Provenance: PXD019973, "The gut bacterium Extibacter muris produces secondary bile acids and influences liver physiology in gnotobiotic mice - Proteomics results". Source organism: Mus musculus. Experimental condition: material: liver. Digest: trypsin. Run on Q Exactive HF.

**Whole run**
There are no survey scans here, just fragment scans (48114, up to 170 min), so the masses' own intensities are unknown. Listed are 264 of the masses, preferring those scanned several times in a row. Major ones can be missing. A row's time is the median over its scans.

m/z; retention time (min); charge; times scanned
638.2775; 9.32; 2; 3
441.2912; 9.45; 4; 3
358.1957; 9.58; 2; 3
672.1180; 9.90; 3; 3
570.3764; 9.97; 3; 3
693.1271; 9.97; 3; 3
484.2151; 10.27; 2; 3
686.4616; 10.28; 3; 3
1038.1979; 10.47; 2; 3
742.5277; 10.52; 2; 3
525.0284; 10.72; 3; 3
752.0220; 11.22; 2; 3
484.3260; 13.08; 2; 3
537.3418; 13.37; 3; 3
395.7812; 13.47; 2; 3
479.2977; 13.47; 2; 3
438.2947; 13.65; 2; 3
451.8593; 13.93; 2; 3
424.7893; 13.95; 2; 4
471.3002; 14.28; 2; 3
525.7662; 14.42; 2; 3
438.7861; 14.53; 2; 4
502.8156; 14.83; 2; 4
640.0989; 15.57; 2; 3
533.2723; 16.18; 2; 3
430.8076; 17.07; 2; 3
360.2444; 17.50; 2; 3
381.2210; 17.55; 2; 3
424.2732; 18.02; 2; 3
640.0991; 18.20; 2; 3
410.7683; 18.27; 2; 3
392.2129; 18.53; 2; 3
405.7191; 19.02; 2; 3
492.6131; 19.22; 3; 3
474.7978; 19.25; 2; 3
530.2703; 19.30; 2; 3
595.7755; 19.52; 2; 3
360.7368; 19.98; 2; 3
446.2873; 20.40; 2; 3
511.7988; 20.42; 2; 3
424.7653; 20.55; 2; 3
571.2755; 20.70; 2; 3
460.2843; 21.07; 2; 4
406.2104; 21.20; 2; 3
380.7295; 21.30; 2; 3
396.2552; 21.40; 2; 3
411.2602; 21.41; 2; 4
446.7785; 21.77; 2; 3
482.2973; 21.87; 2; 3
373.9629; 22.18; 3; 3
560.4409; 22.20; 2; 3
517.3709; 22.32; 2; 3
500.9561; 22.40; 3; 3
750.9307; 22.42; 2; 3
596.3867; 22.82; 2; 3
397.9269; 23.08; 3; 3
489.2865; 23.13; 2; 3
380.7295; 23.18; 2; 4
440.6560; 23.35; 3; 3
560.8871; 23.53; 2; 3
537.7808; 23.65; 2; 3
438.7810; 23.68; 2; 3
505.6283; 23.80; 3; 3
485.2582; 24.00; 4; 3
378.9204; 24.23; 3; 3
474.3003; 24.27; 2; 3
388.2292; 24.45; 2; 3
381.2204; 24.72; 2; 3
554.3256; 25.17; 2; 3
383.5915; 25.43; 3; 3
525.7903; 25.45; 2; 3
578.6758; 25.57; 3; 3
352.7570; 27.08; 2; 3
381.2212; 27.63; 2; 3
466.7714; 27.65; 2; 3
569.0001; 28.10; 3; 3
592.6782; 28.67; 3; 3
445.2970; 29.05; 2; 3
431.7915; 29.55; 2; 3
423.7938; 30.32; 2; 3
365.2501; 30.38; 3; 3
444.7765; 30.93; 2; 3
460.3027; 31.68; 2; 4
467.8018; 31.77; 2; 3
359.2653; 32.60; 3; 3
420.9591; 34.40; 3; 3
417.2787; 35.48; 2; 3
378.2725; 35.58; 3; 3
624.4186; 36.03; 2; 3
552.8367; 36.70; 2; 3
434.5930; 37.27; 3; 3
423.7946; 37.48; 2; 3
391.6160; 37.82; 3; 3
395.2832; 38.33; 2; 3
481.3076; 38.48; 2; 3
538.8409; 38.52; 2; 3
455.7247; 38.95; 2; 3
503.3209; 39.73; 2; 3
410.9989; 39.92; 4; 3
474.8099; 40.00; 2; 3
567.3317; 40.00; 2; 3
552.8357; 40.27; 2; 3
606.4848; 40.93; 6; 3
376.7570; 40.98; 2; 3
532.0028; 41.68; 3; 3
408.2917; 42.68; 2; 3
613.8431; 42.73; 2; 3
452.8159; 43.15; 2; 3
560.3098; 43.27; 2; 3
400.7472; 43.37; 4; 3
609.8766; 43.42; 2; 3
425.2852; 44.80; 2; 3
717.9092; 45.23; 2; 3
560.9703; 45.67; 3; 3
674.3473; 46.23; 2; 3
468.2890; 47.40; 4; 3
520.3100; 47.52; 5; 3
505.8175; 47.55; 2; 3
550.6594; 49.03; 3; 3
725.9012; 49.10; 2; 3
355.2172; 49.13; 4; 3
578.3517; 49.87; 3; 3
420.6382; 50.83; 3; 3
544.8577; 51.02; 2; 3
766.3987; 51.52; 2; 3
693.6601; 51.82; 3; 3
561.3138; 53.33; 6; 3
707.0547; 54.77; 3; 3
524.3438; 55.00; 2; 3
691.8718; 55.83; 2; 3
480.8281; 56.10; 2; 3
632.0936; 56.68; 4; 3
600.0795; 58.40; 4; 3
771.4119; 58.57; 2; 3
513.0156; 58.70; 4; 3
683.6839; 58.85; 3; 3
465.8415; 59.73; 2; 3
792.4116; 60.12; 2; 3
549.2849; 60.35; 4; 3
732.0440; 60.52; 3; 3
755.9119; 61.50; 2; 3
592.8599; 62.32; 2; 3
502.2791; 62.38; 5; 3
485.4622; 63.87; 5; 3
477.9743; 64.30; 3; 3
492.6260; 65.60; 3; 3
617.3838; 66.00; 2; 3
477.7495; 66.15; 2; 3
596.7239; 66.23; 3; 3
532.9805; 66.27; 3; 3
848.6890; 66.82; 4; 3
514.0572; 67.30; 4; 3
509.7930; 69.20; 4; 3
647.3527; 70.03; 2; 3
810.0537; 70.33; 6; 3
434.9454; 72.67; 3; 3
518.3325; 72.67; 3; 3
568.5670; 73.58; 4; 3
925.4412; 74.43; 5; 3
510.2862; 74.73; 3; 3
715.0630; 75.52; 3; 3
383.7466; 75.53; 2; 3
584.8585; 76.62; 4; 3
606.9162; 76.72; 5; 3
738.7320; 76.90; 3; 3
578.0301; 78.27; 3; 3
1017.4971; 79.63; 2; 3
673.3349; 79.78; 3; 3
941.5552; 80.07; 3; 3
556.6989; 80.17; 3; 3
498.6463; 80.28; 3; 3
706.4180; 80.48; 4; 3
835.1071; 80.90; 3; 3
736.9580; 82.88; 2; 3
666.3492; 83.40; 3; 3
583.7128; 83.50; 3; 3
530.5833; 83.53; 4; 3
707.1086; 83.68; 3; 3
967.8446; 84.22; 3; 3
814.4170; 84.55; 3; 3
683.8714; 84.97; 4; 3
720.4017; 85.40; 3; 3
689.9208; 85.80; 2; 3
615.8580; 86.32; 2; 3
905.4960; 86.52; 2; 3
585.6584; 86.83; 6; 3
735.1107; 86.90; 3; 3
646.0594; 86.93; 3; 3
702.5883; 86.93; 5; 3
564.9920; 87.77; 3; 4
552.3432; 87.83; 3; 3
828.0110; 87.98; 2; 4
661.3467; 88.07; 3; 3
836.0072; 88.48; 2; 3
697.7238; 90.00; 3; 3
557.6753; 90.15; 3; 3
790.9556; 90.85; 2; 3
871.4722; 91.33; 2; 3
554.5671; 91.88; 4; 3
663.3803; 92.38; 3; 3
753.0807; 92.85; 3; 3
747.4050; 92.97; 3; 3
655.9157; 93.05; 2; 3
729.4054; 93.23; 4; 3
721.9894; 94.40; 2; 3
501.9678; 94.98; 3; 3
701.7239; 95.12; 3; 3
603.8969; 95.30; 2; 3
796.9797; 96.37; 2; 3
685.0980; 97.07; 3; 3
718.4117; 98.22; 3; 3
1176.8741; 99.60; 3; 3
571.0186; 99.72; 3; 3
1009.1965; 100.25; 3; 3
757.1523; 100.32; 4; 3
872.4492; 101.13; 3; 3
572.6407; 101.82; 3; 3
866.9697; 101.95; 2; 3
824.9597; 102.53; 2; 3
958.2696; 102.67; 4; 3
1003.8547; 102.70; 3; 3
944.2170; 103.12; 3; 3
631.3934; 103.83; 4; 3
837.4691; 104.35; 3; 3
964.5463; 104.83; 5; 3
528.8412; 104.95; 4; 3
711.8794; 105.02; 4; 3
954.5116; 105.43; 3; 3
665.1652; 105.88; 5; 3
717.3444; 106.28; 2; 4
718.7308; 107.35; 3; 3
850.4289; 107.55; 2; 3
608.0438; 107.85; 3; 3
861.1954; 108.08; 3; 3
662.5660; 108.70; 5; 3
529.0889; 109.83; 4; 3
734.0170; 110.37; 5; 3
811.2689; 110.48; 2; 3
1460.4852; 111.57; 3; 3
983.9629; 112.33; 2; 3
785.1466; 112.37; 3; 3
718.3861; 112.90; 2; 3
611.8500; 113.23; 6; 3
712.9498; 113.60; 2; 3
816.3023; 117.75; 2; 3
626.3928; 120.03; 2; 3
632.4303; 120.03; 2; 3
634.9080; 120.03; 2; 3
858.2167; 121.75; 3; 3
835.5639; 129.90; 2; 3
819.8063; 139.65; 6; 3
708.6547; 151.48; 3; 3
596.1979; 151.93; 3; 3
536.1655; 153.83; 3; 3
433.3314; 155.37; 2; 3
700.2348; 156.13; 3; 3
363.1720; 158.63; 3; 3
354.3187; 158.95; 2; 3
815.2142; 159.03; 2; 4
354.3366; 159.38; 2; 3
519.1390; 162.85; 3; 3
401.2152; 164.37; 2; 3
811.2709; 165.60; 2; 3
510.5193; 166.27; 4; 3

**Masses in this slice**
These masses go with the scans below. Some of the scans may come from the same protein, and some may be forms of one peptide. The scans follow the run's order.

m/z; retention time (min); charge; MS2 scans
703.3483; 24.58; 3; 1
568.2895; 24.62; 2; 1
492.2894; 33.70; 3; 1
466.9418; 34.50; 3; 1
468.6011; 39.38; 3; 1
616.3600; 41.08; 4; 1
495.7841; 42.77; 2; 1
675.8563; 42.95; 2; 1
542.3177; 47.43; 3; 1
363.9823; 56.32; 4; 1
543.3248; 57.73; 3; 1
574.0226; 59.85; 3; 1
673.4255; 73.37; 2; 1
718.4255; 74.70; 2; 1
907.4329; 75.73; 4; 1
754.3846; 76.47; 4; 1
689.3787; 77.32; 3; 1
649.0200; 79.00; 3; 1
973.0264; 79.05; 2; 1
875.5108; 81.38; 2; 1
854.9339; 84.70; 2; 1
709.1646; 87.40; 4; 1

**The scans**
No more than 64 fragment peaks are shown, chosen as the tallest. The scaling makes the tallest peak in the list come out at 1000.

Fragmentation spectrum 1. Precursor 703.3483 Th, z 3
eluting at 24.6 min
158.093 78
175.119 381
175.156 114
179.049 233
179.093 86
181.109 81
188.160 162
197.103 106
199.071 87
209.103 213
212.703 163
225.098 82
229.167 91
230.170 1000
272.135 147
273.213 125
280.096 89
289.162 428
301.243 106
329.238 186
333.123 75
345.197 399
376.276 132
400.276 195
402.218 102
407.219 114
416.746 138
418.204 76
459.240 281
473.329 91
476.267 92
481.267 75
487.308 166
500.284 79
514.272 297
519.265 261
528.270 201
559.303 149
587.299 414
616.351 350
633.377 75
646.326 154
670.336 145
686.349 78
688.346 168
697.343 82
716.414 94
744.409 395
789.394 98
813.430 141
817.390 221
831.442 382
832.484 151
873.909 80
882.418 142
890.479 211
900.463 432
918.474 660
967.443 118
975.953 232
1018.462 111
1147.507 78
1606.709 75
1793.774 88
Peak assignments: {"y(1)": 175.119, "y(2)": 289.162, "y(3)": 418.204, "y(5)": 832.484, "y(5)^2": 416.746, "y(6)^2": 481.267, "y(9)^2": 646.326, "y(14)^2": 882.418, "b(1)": 345.197, "b(2)": 402.218, "b(3)": 459.240, "b(4)": 587.299, "b(5)": 688.346, "b(6)": 817.390, "b(8)": 1018.462, "b(9)": 1147.507, "y(1)-NH3": 158.093, "y(2)-NH3": 272.135, "y(14)-NH3^2": 873.909, "b(5)-H2O": 670.336, "a(4)": 559.303, "a(6)": 789.394, "precursor-H2O^3": 697.343, "tag ion": 230.170}
Leading candidate: [TMT6plex]-DGGQTESNEEGK[TMT6plex]ENR (near certain, 99%)
Protein: Ubiquitin-associated protein 2-like (Ubap2l, Q80X50)

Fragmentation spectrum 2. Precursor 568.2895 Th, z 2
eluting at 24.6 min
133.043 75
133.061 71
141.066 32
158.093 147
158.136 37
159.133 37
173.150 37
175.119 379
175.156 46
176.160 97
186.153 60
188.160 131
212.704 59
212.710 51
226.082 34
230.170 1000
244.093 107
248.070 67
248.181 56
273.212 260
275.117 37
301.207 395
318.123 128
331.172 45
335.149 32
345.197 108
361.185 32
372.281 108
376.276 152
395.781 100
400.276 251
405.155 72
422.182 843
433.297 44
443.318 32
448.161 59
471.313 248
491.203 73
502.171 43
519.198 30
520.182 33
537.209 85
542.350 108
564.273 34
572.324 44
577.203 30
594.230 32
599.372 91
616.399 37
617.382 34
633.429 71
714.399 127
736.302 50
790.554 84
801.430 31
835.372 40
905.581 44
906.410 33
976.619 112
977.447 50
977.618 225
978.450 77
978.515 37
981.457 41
Peak assignments: {"y(1)": 175.119, "y(2)": 335.149, "y(3)": 422.182, "y(4)": 537.209, "y(5)": 594.230, "y(7)": 736.302, "y(8)": 835.372, "b(1)": 301.207, "b(2)": 400.276, "b(3)": 471.313, "b(4)": 542.350, "b(5)": 599.372, "b(6)": 714.399, "b(7)": 801.430, "y(1)-NH3": 158.093, "y(2)-NH3": 318.123, "y(3)-NH3": 405.155, "y(4)-H2O": 519.198, "y(4)-NH3": 520.182, "y(5)-NH3": 577.203, "a(1)": 273.212, "a(2)": 372.281, "a(3)": 443.318, "internal-AGN[Deamidated]": 244.093, "internal-SC[Carbamidomethyl]": 248.070, "imm C(cam)": 133.043, "tag ion": 230.170}
Leading candidate: [TMT6plex]-AVAAGN[Deamidated]SC[Carbamidomethyl]R (near certain, 99%)
Protein: Talin-1 (Tln1, P26039) (or a close relative)

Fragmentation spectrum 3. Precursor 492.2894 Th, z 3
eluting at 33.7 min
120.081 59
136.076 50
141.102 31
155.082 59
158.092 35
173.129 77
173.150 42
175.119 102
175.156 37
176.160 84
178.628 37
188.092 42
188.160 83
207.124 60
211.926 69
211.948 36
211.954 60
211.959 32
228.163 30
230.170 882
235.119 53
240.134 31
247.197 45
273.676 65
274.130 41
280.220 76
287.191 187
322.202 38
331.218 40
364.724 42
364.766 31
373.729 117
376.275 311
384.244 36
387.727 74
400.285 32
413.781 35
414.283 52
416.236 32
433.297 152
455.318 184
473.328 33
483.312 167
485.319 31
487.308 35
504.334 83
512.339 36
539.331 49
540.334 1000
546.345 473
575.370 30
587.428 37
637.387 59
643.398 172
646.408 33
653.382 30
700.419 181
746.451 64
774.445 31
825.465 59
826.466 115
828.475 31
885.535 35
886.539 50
Peak assignments: no ion series assigned
Leading candidate: unknown

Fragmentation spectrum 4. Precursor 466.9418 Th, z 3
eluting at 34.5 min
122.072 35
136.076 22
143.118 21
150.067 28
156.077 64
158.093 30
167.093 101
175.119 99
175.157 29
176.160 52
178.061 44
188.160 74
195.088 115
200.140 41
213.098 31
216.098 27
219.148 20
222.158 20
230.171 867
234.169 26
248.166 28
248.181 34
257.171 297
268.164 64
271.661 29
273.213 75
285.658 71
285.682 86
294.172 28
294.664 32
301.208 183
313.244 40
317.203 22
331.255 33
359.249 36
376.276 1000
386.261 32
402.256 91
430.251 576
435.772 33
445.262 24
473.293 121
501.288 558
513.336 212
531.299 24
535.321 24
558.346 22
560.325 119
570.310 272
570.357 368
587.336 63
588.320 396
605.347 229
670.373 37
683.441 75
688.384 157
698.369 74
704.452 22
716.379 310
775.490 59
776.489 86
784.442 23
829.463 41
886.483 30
Peak assignments: {"y(1)": 376.276, "y(2)": 513.336, "y(2)^2": 257.171, "y(3)": 570.357, "y(3)^2": 285.682, "y(4)": 683.441, "b(1)": 301.208, "b(2)": 430.251, "b(3)": 501.288, "b(4)": 588.320, "b(5)": 716.379, "b(6)": 829.463, "b(7)": 886.483, "y(1)-NH3": 359.249, "b(4)-H2O": 570.310, "b(5)-H2O": 698.369, "a(1)": 273.213, "a(2)": 402.256, "a(3)": 473.293, "a(4)": 560.325, "a(5)": 688.384, "internal-GH-CO": 167.093, "internal-GH": 195.088, "internal-SQ": 216.098, "tag ion": 230.171}
Leading candidate: [TMT6plex]-AEASQLGHK[TMT6plex] (near certain, 99%)
Protein: Talin-1 (Tln1, P26039)

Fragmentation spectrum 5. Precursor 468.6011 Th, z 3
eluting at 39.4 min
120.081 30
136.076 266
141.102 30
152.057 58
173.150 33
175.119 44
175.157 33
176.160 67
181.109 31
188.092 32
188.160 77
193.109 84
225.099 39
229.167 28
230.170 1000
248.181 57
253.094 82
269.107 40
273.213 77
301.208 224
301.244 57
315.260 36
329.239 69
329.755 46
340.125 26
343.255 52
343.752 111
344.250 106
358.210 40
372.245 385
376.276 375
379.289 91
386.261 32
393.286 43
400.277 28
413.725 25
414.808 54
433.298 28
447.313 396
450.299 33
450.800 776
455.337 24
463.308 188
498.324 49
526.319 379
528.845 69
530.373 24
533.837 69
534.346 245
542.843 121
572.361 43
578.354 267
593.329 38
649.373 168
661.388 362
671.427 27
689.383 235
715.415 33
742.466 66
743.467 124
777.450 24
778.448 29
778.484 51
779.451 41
Peak assignments: {"y(1)": 376.276, "y(2)": 447.313, "y(3)": 578.354, "y(4)": 715.415, "y(4)^2": 358.210, "b(1)": 301.208, "b(2)": 372.245, "b(4)": 526.319, "b(5)": 689.383, "b(6)^2": 413.725, "a(1)": 273.213, "a(2)": 344.250, "a(4)": 498.324, "a(5)": 661.388, "imm Y": 136.076, "tag ion": 230.170}
Leading candidate: [TMT6plex]-AAPGYHMAK[TMT6plex] (near certain, 99%)
Protein: Glycogen phosphorylase, liver form (Pygl, Q9ET01) (or a close relative)

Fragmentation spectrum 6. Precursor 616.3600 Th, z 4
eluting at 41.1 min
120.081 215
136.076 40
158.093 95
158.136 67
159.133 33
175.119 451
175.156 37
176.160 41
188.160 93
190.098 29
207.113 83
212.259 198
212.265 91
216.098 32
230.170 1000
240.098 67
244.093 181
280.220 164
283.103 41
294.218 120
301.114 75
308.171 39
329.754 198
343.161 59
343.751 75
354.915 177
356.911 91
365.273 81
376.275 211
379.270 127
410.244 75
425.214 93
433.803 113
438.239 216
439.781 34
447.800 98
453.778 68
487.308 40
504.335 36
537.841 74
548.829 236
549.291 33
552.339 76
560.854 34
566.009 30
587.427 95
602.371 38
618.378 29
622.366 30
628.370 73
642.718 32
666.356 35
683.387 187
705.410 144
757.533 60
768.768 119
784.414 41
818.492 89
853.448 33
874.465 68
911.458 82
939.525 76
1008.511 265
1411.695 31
Peak assignments: {"y(1)": 175.119, "y(6)": 666.356, "y(9)": 911.458, "y(10)": 1008.511, "y(11)^2": 683.387, "y(13)^2": 784.414, "b(1)": 587.427, "b(1)^2": 294.218, "b(2)^2": 343.751, "b(3)": 757.533, "b(3)^2": 379.270, "b(4)^2": 447.800, "b(6)^2": 548.829, "b(12)^3": 628.370, "y(1)-NH3": 158.093, "internal-VAH": 308.171, "internal-PGST": 343.161, "imm F": 120.081, "tag ion": 230.170}
Leading candidate: [TMT6plex]-K[TMT6plex]VAHSDK[TMT6plex]PGSTSAVSFR picked at isotope +1 (near certain, 99%)
Protein: Vesicle-associated membrane protein-associated protein A (Vapa, Q9WV55)

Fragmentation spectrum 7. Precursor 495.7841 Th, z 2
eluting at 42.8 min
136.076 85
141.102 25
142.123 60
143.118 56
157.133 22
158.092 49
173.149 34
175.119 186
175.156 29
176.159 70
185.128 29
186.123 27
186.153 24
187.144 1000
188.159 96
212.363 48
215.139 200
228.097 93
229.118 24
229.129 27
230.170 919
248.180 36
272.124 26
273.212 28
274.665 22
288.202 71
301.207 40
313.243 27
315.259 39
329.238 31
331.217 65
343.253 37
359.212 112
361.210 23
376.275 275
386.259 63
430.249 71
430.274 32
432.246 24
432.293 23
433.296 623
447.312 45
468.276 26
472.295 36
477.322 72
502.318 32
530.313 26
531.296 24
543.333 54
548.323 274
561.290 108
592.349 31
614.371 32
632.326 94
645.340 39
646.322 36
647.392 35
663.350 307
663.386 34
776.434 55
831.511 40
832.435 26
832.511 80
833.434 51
Peak assignments: {"y(1)": 175.119, "y(4)": 430.274, "b(1)": 361.210, "b(2)": 432.246, "b(3)": 561.290, "b(4)": 632.326, "y(1)-NH3": 158.092, "y(2)-NH3": 229.129, "tag ion": 230.170}
Leading candidate: [TMT6plex]-MAEAIAR (long shot, 30%)
Protein: Pyrroline-5-carboxylate reductase 3 (Pycr3, Q9DCC4), if the peptide is right

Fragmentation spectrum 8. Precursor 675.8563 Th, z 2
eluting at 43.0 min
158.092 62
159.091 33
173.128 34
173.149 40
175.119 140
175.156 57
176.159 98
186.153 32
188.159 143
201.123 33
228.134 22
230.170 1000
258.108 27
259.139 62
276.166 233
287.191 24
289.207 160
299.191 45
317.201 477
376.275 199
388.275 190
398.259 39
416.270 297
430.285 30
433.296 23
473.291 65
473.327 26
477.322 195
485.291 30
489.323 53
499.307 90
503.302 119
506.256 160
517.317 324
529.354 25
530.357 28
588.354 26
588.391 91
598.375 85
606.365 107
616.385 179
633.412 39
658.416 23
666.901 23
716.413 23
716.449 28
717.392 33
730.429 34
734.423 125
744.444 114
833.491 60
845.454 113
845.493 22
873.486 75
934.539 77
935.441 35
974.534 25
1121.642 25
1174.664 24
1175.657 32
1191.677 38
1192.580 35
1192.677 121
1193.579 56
Peak assignments: {"y(1)": 175.119, "y(2)": 276.166, "y(4)": 506.256, "y(8)": 935.441, "b(1)": 317.201, "b(2)": 416.270, "b(3)": 503.302, "b(4)": 616.385, "b(5)": 730.429, "b(6)": 845.454, "y(1)-NH3": 158.092, "y(2)-NH3": 259.139, "b(2)-H2O": 398.259, "b(3)-H2O": 485.291, "b(4)-H2O": 598.375, "a(1)": 289.207, "a(2)": 388.275, "a(4)": 588.391, "tag ion": 230.170}
Leading candidate: [TMT6plex]-SVSLNDTETR (near certain, 99%)
Protein: Vesicle-associated membrane protein-associated protein A (Vapa, Q9WV55)

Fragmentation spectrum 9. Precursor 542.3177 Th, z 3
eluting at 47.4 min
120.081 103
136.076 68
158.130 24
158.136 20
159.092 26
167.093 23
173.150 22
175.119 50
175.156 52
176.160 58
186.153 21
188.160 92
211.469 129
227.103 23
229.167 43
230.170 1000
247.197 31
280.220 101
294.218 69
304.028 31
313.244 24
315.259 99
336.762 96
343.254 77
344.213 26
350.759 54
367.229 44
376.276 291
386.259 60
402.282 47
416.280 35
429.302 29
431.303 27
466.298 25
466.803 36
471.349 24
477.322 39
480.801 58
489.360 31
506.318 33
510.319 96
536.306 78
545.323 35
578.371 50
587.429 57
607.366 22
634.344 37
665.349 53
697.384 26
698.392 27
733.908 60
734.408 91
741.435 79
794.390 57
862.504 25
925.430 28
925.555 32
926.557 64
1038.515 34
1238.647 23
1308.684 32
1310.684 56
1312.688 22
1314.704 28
Peak assignments: {"y(1)": 376.276, "y(2)": 536.306, "y(3)": 665.349, "y(4)": 794.390, "y(5)": 925.430, "y(6)": 1038.515, "b(1)": 587.429, "b(1)^2": 294.218, "b(2)^2": 350.759, "b(3)^2": 416.280, "b(4)^2": 480.801, "b(5)^2": 545.323, "tag ion": 230.170}
Leading candidate: [TMT6plex]-K[TMT6plex]LMEEC[Carbamidomethyl]K[TMT6plex] (near certain, 99%)
Protein: Vesicle-associated membrane protein-associated protein A (Vapa, Q9WV55)

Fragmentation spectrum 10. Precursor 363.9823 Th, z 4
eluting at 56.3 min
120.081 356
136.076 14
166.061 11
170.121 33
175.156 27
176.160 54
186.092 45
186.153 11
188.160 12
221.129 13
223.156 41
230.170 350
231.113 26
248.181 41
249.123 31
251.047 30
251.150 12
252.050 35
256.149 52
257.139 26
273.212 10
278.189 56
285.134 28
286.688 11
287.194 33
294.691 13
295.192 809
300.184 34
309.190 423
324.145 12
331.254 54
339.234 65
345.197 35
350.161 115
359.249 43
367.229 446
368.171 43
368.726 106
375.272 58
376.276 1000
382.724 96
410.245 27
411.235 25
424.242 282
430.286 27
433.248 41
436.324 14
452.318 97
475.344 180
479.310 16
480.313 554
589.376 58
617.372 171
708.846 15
Peak assignments: {"y(1)": 376.276, "y(2)": 475.344, "b(1)": 367.229, "b(2)": 480.313, "b(3)": 617.372, "b(3)^2": 309.190, "b(4)^2": 382.724, "b(5)^2": 433.248, "y(1)-NH3": 359.249, "b(3)-H2O^2": 300.184, "b(5)-H2O^2": 424.242, "a(1)": 339.234, "a(2)": 452.318, "a(3)": 589.376, "internal-FT-CO": 221.129, "internal-LH-CO": 223.156, "internal-FT-H2O": 231.113, "internal-FT": 249.123, "internal-LH": 251.150, "internal-HF-CO": 257.139, "internal-HF": 285.134, "imm F": 120.081, "tag ion": 230.170}
Leading candidate: [TMT6plex]-HLHFTLVK[TMT6plex] (near certain, 99%)
Protein: Glycogen phosphorylase, liver form (Pygl, Q9ET01) (or a close relative)

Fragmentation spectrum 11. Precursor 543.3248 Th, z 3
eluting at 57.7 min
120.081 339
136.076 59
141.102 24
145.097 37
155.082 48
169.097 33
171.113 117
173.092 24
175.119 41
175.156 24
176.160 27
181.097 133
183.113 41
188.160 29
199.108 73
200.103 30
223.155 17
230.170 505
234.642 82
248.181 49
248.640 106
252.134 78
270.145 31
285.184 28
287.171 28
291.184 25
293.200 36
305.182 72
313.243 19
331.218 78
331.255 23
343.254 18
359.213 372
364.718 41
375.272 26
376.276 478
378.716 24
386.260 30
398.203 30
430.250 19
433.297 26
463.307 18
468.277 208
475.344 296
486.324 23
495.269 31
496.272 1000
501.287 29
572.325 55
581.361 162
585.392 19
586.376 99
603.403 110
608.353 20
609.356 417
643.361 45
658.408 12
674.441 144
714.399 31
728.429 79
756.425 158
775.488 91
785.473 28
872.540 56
Peak assignments: {"y(1)": 376.276, "y(2)": 475.344, "y(3)": 603.403, "y(4)": 674.441, "y(5)": 775.488, "y(6)": 872.540, "b(1)": 359.213, "b(2)": 496.272, "b(2)^2": 248.640, "b(3)": 609.356, "b(3)^2": 305.182, "b(4)": 756.425, "b(4)^2": 378.716, "y(3)-H2O": 585.392, "y(3)-NH3": 586.376, "a(1)": 331.218, "a(2)": 468.277, "a(3)": 581.361, "a(4)": 728.429, "internal-TA-CO": 145.097, "internal-TA-H2O": 155.082, "internal-PT-CO": 171.113, "internal-TA": 173.092, "internal-PT-H2O": 181.097, "internal-PT": 199.108, "internal-AQ": 200.103, "internal-PTA-H2O": 252.134, "internal-PTA": 270.145, "internal-PTAQ": 398.203, "internal-HLFP": 495.269, "imm F": 120.081, "tag ion": 230.170}
Leading candidate: [TMT6plex]-EHLFPTAQVK[TMT6plex] (near certain, 99%)
Protein: Short-chain specific acyl-CoA dehydrogenase, mitochondrial (Acads, Q07417)

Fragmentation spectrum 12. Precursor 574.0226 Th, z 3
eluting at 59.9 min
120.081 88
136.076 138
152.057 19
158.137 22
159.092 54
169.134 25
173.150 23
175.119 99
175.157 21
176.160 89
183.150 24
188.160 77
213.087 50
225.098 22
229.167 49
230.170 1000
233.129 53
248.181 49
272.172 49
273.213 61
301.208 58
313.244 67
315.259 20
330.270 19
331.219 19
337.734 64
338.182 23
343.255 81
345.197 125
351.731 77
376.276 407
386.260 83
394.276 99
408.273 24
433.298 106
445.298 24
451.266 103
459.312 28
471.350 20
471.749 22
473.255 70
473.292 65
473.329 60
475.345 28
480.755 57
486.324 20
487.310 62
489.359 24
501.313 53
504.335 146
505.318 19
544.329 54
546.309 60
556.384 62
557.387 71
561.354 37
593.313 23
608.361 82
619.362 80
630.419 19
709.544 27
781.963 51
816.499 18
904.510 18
Peak assignments: {"y(1)": 376.276, "y(2)": 504.335, "y(3)": 619.362, "y(5)": 904.510, "b(1)": 345.197, "b(2)^2": 351.731, "b(3)^2": 408.273, "b(4)^2": 501.313, "b(6)^2": 608.361, "y(2)-H2O": 486.324, "y(2)-NH3": 487.310, "imm W": 159.092, "tag ion": 230.170}
Leading candidate: [TMT6plex]-DK[TMT6plex]IWVDQK[TMT6plex] picked at isotope +1 (very likely, 90%)
Protein: 3-alpha-hydroxysteroid dehydrogenase type 1 (Akr1c14, Q91WT7)

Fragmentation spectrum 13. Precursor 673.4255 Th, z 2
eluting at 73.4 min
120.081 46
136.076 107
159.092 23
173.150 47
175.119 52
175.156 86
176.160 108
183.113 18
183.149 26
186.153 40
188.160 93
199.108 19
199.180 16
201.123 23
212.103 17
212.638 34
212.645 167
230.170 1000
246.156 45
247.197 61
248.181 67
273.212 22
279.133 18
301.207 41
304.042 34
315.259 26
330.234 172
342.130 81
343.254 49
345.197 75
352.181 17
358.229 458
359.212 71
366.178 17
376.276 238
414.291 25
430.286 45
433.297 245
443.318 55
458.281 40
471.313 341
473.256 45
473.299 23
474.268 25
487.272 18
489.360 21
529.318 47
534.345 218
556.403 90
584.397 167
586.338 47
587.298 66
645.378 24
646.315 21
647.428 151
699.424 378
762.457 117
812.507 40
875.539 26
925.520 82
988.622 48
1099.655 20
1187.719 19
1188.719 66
Peak assignments: {"y(1)": 376.276, "y(2)": 433.297, "y(3)": 534.345, "y(4)": 647.428, "y(5)": 762.457, "y(6)": 875.539, "y(7)": 988.622, "b(1)": 358.229, "b(2)": 471.313, "b(3)": 584.397, "b(4)": 699.424, "b(5)": 812.507, "a(1)": 330.234, "a(2)": 443.318, "a(3)": 556.403, "tag ion": 230.170}
Leading candidate: [TMT6plex]-QLIDITGK[TMT6plex] (near certain, 99%)
Protein: Ubiquitin-associated protein 2-like (Ubap2l, Q80X50)

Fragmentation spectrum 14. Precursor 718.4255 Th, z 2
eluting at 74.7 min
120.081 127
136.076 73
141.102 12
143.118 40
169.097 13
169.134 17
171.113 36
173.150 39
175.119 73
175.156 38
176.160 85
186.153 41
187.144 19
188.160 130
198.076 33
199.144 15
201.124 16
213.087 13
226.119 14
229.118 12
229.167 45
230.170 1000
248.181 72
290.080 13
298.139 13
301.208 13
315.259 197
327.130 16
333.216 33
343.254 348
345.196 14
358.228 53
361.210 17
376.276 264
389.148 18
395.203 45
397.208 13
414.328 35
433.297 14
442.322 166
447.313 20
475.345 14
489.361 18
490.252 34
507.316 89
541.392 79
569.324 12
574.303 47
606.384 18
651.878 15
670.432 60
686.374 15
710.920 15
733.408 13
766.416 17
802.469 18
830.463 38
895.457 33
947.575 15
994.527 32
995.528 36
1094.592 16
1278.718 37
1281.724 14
Peak assignments: {"y(1)": 376.276, "y(2)": 507.316, "y(3)": 606.384, "y(4)": 766.416, "y(5)": 895.457, "y(6)": 994.527, "b(1)": 343.254, "b(2)": 442.322, "b(3)": 541.392, "b(4)": 670.432, "b(5)": 830.463, "a(1)": 315.259, "a(2)": 414.328, "a(5)": 802.469, "internal-VEC[Carbamidomethyl]": 389.148, "tag ion": 230.170, "y(6) iso1": 995.528}
Leading candidate: [TMT6plex]-LVVEC[Carbamidomethyl]VMK[TMT6plex] (near certain, 99%)
Protein: Fatty acid-binding protein, adipocyte (Fabp4, P04117)

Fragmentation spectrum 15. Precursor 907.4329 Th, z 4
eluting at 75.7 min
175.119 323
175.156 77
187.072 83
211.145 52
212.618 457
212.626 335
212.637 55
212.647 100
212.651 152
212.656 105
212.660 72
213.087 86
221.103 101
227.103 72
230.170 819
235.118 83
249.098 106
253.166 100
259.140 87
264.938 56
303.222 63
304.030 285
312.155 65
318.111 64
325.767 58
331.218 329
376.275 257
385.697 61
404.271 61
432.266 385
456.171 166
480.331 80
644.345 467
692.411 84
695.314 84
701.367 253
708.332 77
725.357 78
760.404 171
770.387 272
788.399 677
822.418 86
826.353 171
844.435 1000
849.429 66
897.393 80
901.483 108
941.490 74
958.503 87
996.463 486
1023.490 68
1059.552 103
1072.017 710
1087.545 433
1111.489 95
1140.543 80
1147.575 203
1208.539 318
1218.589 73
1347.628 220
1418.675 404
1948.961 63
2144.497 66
Peak assignments: {"y(1)": 175.119, "y(6)": 695.314, "y(7)": 826.353, "y(8)": 897.393, "y(9)": 996.463, "y(10)": 1111.489, "y(11)": 1208.539, "y(13)": 1418.675, "y(15)^2": 844.435, "y(18)^2": 1023.490, "y(19)^2": 1072.017, "y(20)^2": 1140.543, "b(1)": 331.218, "b(2)": 432.266, "b(4)": 644.345, "b(5)": 701.367, "b(6)": 788.399, "b(7)": 901.483, "b(8)": 958.503, "b(9)": 1087.545, "b(10)": 1218.589, "b(11)": 1347.628, "y(2)-NH3": 259.140, "b(6)-H2O": 770.387, "a(1)": 303.222, "a(2)": 404.271, "a(6)": 760.404, "a(9)": 1059.552, "internal-GE": 187.072, "internal-PL": 211.145, "internal-PD": 213.087, "internal-PE": 227.103, "internal-HP": 235.118, "internal-PDV": 312.155, "internal-GEM": 318.111, "internal-PEND": 456.171, "internal-LRPL": 480.331, "internal-PENDLR": 725.357, "tag ion": 230.170}
Leading candidate: [TMT6plex]-TTPDGSIGEMEHPENDLRPLPDVAMTGTC[Carbamidomethyl]TR (near certain, 99%)
Protein: Protocadherin 1 (Pcdh1, F7BJK1)

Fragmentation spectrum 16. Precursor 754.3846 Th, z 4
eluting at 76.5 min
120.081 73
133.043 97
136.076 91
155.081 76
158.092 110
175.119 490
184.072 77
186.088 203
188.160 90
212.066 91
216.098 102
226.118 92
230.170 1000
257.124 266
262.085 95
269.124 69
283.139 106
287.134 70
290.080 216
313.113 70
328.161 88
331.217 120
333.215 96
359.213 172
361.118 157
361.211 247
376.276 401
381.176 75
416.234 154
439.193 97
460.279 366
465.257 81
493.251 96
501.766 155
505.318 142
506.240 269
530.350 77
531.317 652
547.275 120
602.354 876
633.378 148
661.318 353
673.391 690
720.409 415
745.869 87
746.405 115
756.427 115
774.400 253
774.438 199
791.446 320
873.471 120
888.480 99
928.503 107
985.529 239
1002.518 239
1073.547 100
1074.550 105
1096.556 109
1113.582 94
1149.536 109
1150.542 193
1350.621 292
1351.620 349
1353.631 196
Peak assignments: {"y(1)": 376.276, "y(2)": 505.318, "y(3)": 633.378, "y(4)": 720.409, "y(5)": 791.446, "y(6)": 928.503, "y(7)": 985.529, "y(8)": 1113.582, "b(1)": 361.211, "b(2)": 460.279, "b(3)": 531.317, "b(4)": 602.354, "b(5)": 673.391, "b(6)": 774.438, "b(7)": 888.480, "b(8)": 1002.518, "y(8)-NH3": 1096.556, "b(6)-H2O": 756.427, "a(1)": 333.215, "internal-AN-CO": 158.092, "internal-AN": 186.088, "internal-TN": 216.098, "internal-AAN": 257.124, "internal-C[Carbamidomethyl]E-CO": 262.085, "internal-ATN-H2O": 269.124, "internal-ATN": 287.134, "internal-C[Carbamidomethyl]E": 290.080, "internal-AANA": 328.161, "internal-C[Carbamidomethyl]EA": 361.118, "imm C(cam)": 133.043, "tag ion": 230.170}
Leading candidate: [TMT6plex]-MVAAATNNLC[Carbamidomethyl]EAANAAVQGHASQEK[TMT6plex] (near certain, 99%)
Protein: Talin-1 (Tln1, P26039)

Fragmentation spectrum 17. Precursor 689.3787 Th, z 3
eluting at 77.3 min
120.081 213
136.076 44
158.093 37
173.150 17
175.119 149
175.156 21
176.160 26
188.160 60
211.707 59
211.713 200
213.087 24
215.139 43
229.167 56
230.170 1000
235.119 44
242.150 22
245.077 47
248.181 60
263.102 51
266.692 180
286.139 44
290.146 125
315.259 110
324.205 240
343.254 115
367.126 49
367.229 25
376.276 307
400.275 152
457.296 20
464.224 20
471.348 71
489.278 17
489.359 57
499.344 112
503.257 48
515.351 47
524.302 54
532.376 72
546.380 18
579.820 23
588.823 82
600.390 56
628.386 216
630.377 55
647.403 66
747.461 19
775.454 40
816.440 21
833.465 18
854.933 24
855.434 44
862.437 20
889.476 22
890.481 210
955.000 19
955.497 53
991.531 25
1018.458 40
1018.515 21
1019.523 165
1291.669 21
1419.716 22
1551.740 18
Peak assignments: {"y(1)": 376.276, "y(2)": 532.376, "y(2)^2": 266.692, "y(3)": 647.403, "y(3)^2": 324.205, "y(5)": 833.465, "y(7)^2": 524.302, "y(8)^2": 588.823, "y(9)": 1291.669, "y(13)^2": 862.437, "b(1)": 343.254, "b(2)": 400.275, "b(3)": 499.344, "b(4)": 628.386, "b(5)": 775.454, "b(6)": 890.481, "b(7)": 1019.523, "b(11)": 1419.716, "y(2)-NH3": 515.351, "y(3)-NH3": 630.377, "y(5)-NH3": 816.440, "y(8)-H2O^2": 579.820, "a(1)": 315.259, "a(3)": 471.348, "a(4)": 600.390, "a(5)": 747.461, "a(7)": 991.531, "internal-IT": 215.139, "internal-DE": 245.077, "internal-FD": 263.102, "internal-GVE": 286.139, "imm F": 120.081, "tag ion": 230.170}
Leading candidate: [TMT6plex]-LGVEFDEITADDRK[TMT6plex] (near certain, 99%)
Protein: Fatty acid-binding protein, adipocyte (Fabp4, P04117)

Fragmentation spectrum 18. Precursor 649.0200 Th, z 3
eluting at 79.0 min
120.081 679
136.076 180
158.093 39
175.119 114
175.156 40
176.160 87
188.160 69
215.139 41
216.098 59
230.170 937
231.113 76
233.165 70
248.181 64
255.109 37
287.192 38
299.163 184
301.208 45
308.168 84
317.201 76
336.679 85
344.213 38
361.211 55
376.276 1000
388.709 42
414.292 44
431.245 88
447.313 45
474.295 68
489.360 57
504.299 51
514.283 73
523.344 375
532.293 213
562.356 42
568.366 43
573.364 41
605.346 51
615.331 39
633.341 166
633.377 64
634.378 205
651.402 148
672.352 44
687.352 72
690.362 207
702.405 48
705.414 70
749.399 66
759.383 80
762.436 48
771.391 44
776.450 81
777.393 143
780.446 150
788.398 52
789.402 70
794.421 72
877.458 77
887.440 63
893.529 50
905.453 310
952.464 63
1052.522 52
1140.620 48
Peak assignments: {"y(1)": 376.276, "y(2)": 523.344, "y(3)": 651.402, "y(4)": 780.446, "y(5)": 893.529, "b(1)": 287.192, "b(2)": 344.213, "b(3)": 431.245, "b(4)": 532.293, "b(5)": 633.341, "b(6)": 690.362, "b(7)": 777.393, "b(8)": 905.453, "b(9)": 1052.522, "y(3)-NH3": 634.378, "y(4)-H2O": 762.436, "y(11)-NH3^2": 749.399, "b(4)-H2O": 514.283, "b(5)-H2O": 615.331, "b(6)-H2O": 672.352, "b(7)-H2O": 759.383, "b(8)-H2O": 887.440, "a(4)": 504.299, "a(5)": 605.346, "a(8)": 877.458, "internal-SQ": 216.098, "imm F": 120.081, "tag ion": 230.170}
Leading candidate: [TMT6plex]-GGSTTGSQFLEQFK[TMT6plex] (near certain, 99%)
Protein: Ubiquitin-associated protein 2-like (Ubap2l, Q80X50)

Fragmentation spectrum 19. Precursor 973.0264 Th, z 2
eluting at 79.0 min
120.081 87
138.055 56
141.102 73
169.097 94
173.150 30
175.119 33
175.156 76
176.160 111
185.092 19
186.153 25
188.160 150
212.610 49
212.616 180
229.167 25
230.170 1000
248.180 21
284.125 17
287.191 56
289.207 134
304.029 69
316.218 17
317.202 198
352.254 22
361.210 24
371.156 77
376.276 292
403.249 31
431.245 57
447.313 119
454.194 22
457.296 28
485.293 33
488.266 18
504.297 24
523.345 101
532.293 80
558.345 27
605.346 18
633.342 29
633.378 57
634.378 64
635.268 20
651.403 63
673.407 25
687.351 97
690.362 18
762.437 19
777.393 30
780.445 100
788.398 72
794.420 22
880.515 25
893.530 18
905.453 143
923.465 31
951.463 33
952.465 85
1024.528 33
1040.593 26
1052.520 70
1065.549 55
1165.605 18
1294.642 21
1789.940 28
The same neutral mass as scan 18, in a different charge state and at about the same time. Recurring here: that scan's b(7), b(8), b(9), y(1), y(2), y(3), y(4) and y(5).
Peak assignments: {"y(1)": 376.276, "y(2)": 523.345, "y(3)": 651.403, "y(4)": 780.445, "y(5)": 893.530, "y(6)": 1040.593, "b(1)": 287.191, "b(3)": 431.245, "b(4)": 532.293, "b(5)": 633.342, "b(6)": 690.362, "b(7)": 777.393, "b(8)": 905.453, "b(9)": 1052.520, "b(10)": 1165.605, "b(11)": 1294.642, "y(3)-NH3": 634.378, "y(4)-H2O": 762.437, "a(2)": 316.218, "a(3)": 403.249, "a(4)": 504.297, "a(5)": 605.346, "a(9)": 1024.528, "imm F": 120.081, "tag ion": 230.170}
Leading candidate: [TMT6plex]-GGSTTGSQFLEQFK[TMT6plex] (near certain, 99%)
Protein: Ubiquitin-associated protein 2-like (Ubap2l, Q80X50)
Looks chimeric with: [TMT6plex]-SPASDTYIVFGEAK[TMT6plex], charge 2, m/z 972.03; its peaks: y(2) 447.313, b(3) 485.293, y(4) 633.378, b(5) 687.351, b(6) 788.398, b(7) 951.463

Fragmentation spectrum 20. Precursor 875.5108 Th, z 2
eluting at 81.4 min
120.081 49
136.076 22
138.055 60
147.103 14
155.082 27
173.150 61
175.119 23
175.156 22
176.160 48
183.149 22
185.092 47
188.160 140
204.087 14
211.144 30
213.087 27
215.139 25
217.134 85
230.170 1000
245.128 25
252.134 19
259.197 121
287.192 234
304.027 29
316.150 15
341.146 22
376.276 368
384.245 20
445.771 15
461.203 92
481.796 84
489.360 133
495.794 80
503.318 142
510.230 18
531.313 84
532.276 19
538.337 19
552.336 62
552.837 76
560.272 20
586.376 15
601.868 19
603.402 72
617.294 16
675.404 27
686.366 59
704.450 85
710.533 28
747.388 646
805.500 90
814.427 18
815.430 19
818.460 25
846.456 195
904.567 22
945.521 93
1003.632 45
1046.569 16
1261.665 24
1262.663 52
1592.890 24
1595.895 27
Peak assignments: {"y(1)": 376.276, "y(2)": 489.360, "y(3)": 603.402, "y(4)": 704.450, "y(5)": 805.500, "y(6)": 904.567, "y(7)": 1003.632, "b(1)": 287.192, "b(2)": 384.245, "b(3)": 531.313, "b(5)": 747.388, "b(6)": 846.456, "b(7)": 945.521, "b(8)": 1046.569, "b(10)": 1261.665, "y(3)-NH3": 586.376, "a(1)": 259.197, "a(3)": 503.318, "a(6)": 818.460, "internal-PF-CO": 217.134, "internal-PF": 245.128, "internal-TDV": 316.150, "internal-PFTD": 461.203, "internal-PFTDV": 560.272, "imm F": 120.081, "tag ion": 230.170}
Leading candidate: [TMT6plex]-GPFTDVVTTNLK[TMT6plex] (near certain, 99%)
Protein: Vesicle-associated membrane protein-associated protein A (Vapa, Q9WV55) (or a close relative)

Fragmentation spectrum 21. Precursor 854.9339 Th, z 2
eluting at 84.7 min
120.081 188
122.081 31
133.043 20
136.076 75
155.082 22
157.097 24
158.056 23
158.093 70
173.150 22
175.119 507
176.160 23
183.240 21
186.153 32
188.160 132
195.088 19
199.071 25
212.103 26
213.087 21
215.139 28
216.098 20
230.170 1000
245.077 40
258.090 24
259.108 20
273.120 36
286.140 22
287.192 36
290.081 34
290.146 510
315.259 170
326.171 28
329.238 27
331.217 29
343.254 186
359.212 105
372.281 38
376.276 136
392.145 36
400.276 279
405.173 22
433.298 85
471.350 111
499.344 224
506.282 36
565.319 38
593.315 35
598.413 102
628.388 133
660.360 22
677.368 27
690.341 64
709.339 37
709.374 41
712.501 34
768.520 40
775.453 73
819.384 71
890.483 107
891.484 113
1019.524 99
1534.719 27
Relative to scan 17, this peptide measures about 357.26 Da lighter. Recurring here: scan 17's b(1), b(2), b(3), b(4), b(5), b(6) and b(7). Moved by the same mass: that scan's y(2) to 175.119 (y(1) here), y(3) to 290.146 (y(2) here).
Peak assignments: {"y(1)": 175.119, "y(2)": 290.146, "y(3)": 405.173, "y(6)": 690.341, "y(7)": 819.384, "b(1)": 343.254, "b(2)": 400.276, "b(3)": 499.344, "b(4)": 628.388, "b(5)": 775.453, "b(6)": 890.483, "b(7)": 1019.524, "y(1)-NH3": 158.093, "y(2)-NH3": 273.120, "a(1)": 315.259, "a(2)": 372.281, "a(3)": 471.350, "internal-GV": 157.097, "internal-IT": 215.139, "internal-DE": 245.077, "internal-GVE": 286.140, "internal-EFD": 392.145, "imm F": 120.081, "tag ion": 230.170, "b(6) iso1": 891.484}
Leading candidate: [TMT6plex]-LGVEFDEITADDR (near certain, 99%)
Protein: Fatty acid-binding protein, adipocyte (Fabp4, P04117)

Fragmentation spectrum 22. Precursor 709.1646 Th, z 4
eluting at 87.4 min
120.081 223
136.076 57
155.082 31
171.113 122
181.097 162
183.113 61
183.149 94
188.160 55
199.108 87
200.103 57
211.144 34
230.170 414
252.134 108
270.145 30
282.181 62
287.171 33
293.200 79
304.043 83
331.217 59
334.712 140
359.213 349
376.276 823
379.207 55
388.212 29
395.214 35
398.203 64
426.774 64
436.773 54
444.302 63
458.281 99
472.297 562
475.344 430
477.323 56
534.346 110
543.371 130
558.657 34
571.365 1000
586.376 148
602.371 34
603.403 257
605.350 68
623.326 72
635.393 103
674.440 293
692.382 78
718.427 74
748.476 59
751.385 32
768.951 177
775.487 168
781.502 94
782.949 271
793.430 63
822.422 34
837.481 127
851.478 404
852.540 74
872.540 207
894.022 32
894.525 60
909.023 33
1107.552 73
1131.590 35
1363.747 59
Relative to scan 11, this peptide measures about 1205.68 Da heavier. The peaks in common include scan 11's b(1), y(1), y(2), y(3), y(4), y(5) and y(6). Moved by the same mass, divided by the ion's charge: that scan's b(2)^2 to 851.478 (b(13)^2 here).
Peak assignments: {"y(1)": 376.276, "y(2)": 475.344, "y(3)": 603.403, "y(4)": 674.440, "y(5)": 775.487, "y(6)": 872.540, "y(6)^2": 436.773, "b(1)": 359.213, "b(2)": 472.297, "b(3)": 571.365, "b(5)": 781.502, "b(6)": 852.540, "b(11)^2": 718.427, "b(12)^2": 782.949, "b(13)^2": 851.478, "y(3)-NH3": 586.376, "y(11)-H2O^2": 768.951, "a(1)": 331.217, "a(2)": 444.302, "a(3)": 543.371, "internal-PT-CO": 171.113, "internal-PT-H2O": 181.097, "internal-PI-CO": 183.149, "internal-PT": 199.108, "internal-AQ": 200.103, "internal-PI": 211.144, "internal-PTA-H2O": 252.134, "internal-PTA": 270.145, "internal-PIA": 282.181, "internal-PTAQ": 398.203, "imm F": 120.081, "tag ion": 230.170}
Leading candidate: [TMT6plex]-ELVPIAAQLDREHLFPTAQVK[TMT6plex] (near certain, 99%)
Protein: Short-chain specific acyl-CoA dehydrogenase, mitochondrial (Acads, Q07417)

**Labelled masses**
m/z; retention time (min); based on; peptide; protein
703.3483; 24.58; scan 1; [TMT6plex]-DGGQTESNEEGK[TMT6plex]ENR; Ubap2l
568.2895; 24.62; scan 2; [TMT6plex]-AVAAGN[Deamidated]SC[Carbamidomethyl]R; Tln1 (or a close relative)
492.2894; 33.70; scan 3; unknown; -
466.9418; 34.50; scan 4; [TMT6plex]-AEASQLGHK[TMT6plex]; Tln1
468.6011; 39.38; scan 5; [TMT6plex]-AAPGYHMAK[TMT6plex]; Pygl (or a close relative)
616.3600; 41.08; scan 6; [TMT6plex]-K[TMT6plex]VAHSDK[TMT6plex]PGSTSAVSFR picked at isotope +1; Vapa
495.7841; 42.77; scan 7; [TMT6plex]-MAEAIAR (only a guess); Pycr3, if the peptide is right
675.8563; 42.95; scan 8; [TMT6plex]-SVSLNDTETR; Vapa
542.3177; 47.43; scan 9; [TMT6plex]-K[TMT6plex]LMEEC[Carbamidomethyl]K[TMT6plex]; Vapa
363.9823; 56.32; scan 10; [TMT6plex]-HLHFTLVK[TMT6plex]; Pygl (or a close relative)
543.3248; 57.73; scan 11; [TMT6plex]-EHLFPTAQVK[TMT6plex]; Acads
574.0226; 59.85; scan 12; [TMT6plex]-DK[TMT6plex]IWVDQK[TMT6plex] picked at isotope +1; Akr1c14
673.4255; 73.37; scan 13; [TMT6plex]-QLIDITGK[TMT6plex]; Ubap2l
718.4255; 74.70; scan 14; [TMT6plex]-LVVEC[Carbamidomethyl]VMK[TMT6plex]; Fabp4
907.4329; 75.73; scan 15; [TMT6plex]-TTPDGSIGEMEHPENDLRPLPDVAMTGTC[Carbamidomethyl]TR; Pcdh1
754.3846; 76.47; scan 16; [TMT6plex]-MVAAATNNLC[Carbamidomethyl]EAANAAVQGHASQEK[TMT6plex]; Tln1
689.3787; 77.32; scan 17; [TMT6plex]-LGVEFDEITADDRK[TMT6plex]; Fabp4
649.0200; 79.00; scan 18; [TMT6plex]-GGSTTGSQFLEQFK[TMT6plex]; Ubap2l
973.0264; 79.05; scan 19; [TMT6plex]-GGSTTGSQFLEQFK[TMT6plex]; Ubap2l
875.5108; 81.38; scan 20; [TMT6plex]-GPFTDVVTTNLK[TMT6plex]; Vapa (or a close relative)
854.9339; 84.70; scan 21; [TMT6plex]-LGVEFDEITADDR; Fabp4
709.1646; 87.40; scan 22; [TMT6plex]-ELVPIAAQLDREHLFPTAQVK[TMT6plex]; Acads

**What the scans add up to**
- Scans 1, 13, 18 and 19: 3 peptides of Ubiquitin-associated protein 2-like (Ubap2l, Q80X50). These scans cover residues 56-63, 110-124 and 374-387 of its 1107 residues.
- Scans 2, 4 and 16: 3 peptides of Talin-1 (Tln1, P26039). These scans cover residues 1722-1730, 2189-2197 and 2399-2423 of its 2541 residues. 1 of the peptides could also come from a close relative.
- Scans 5 and 10: 2 peptides of Glycogen phosphorylase, liver form (Pygl, Q9ET01). These scans cover residues 35-42 and 610-618 of its 850 residues. Each could also come from a close relative.
- Scans 6, 8, 9 and 20: 4 peptides of Vesicle-associated membrane protein-associated protein A (Vapa, Q9WV55). These scans cover residues 27-38, 164-180 and 205-221 of its 249 residues. 1 of the peptides could also come from a close relative.
- Scans 11 and 22: 2 peptides of Short-chain specific acyl-CoA dehydrogenase, mitochondrial (Acads, Q07417). These scans cover residues 52-72 of its 412 residues.
- Scans 14, 17 and 21: 3 peptides of Fatty acid-binding protein, adipocyte (Fabp4, P04117). These scans cover residues 67-80 and 114-121 of its 132 residues.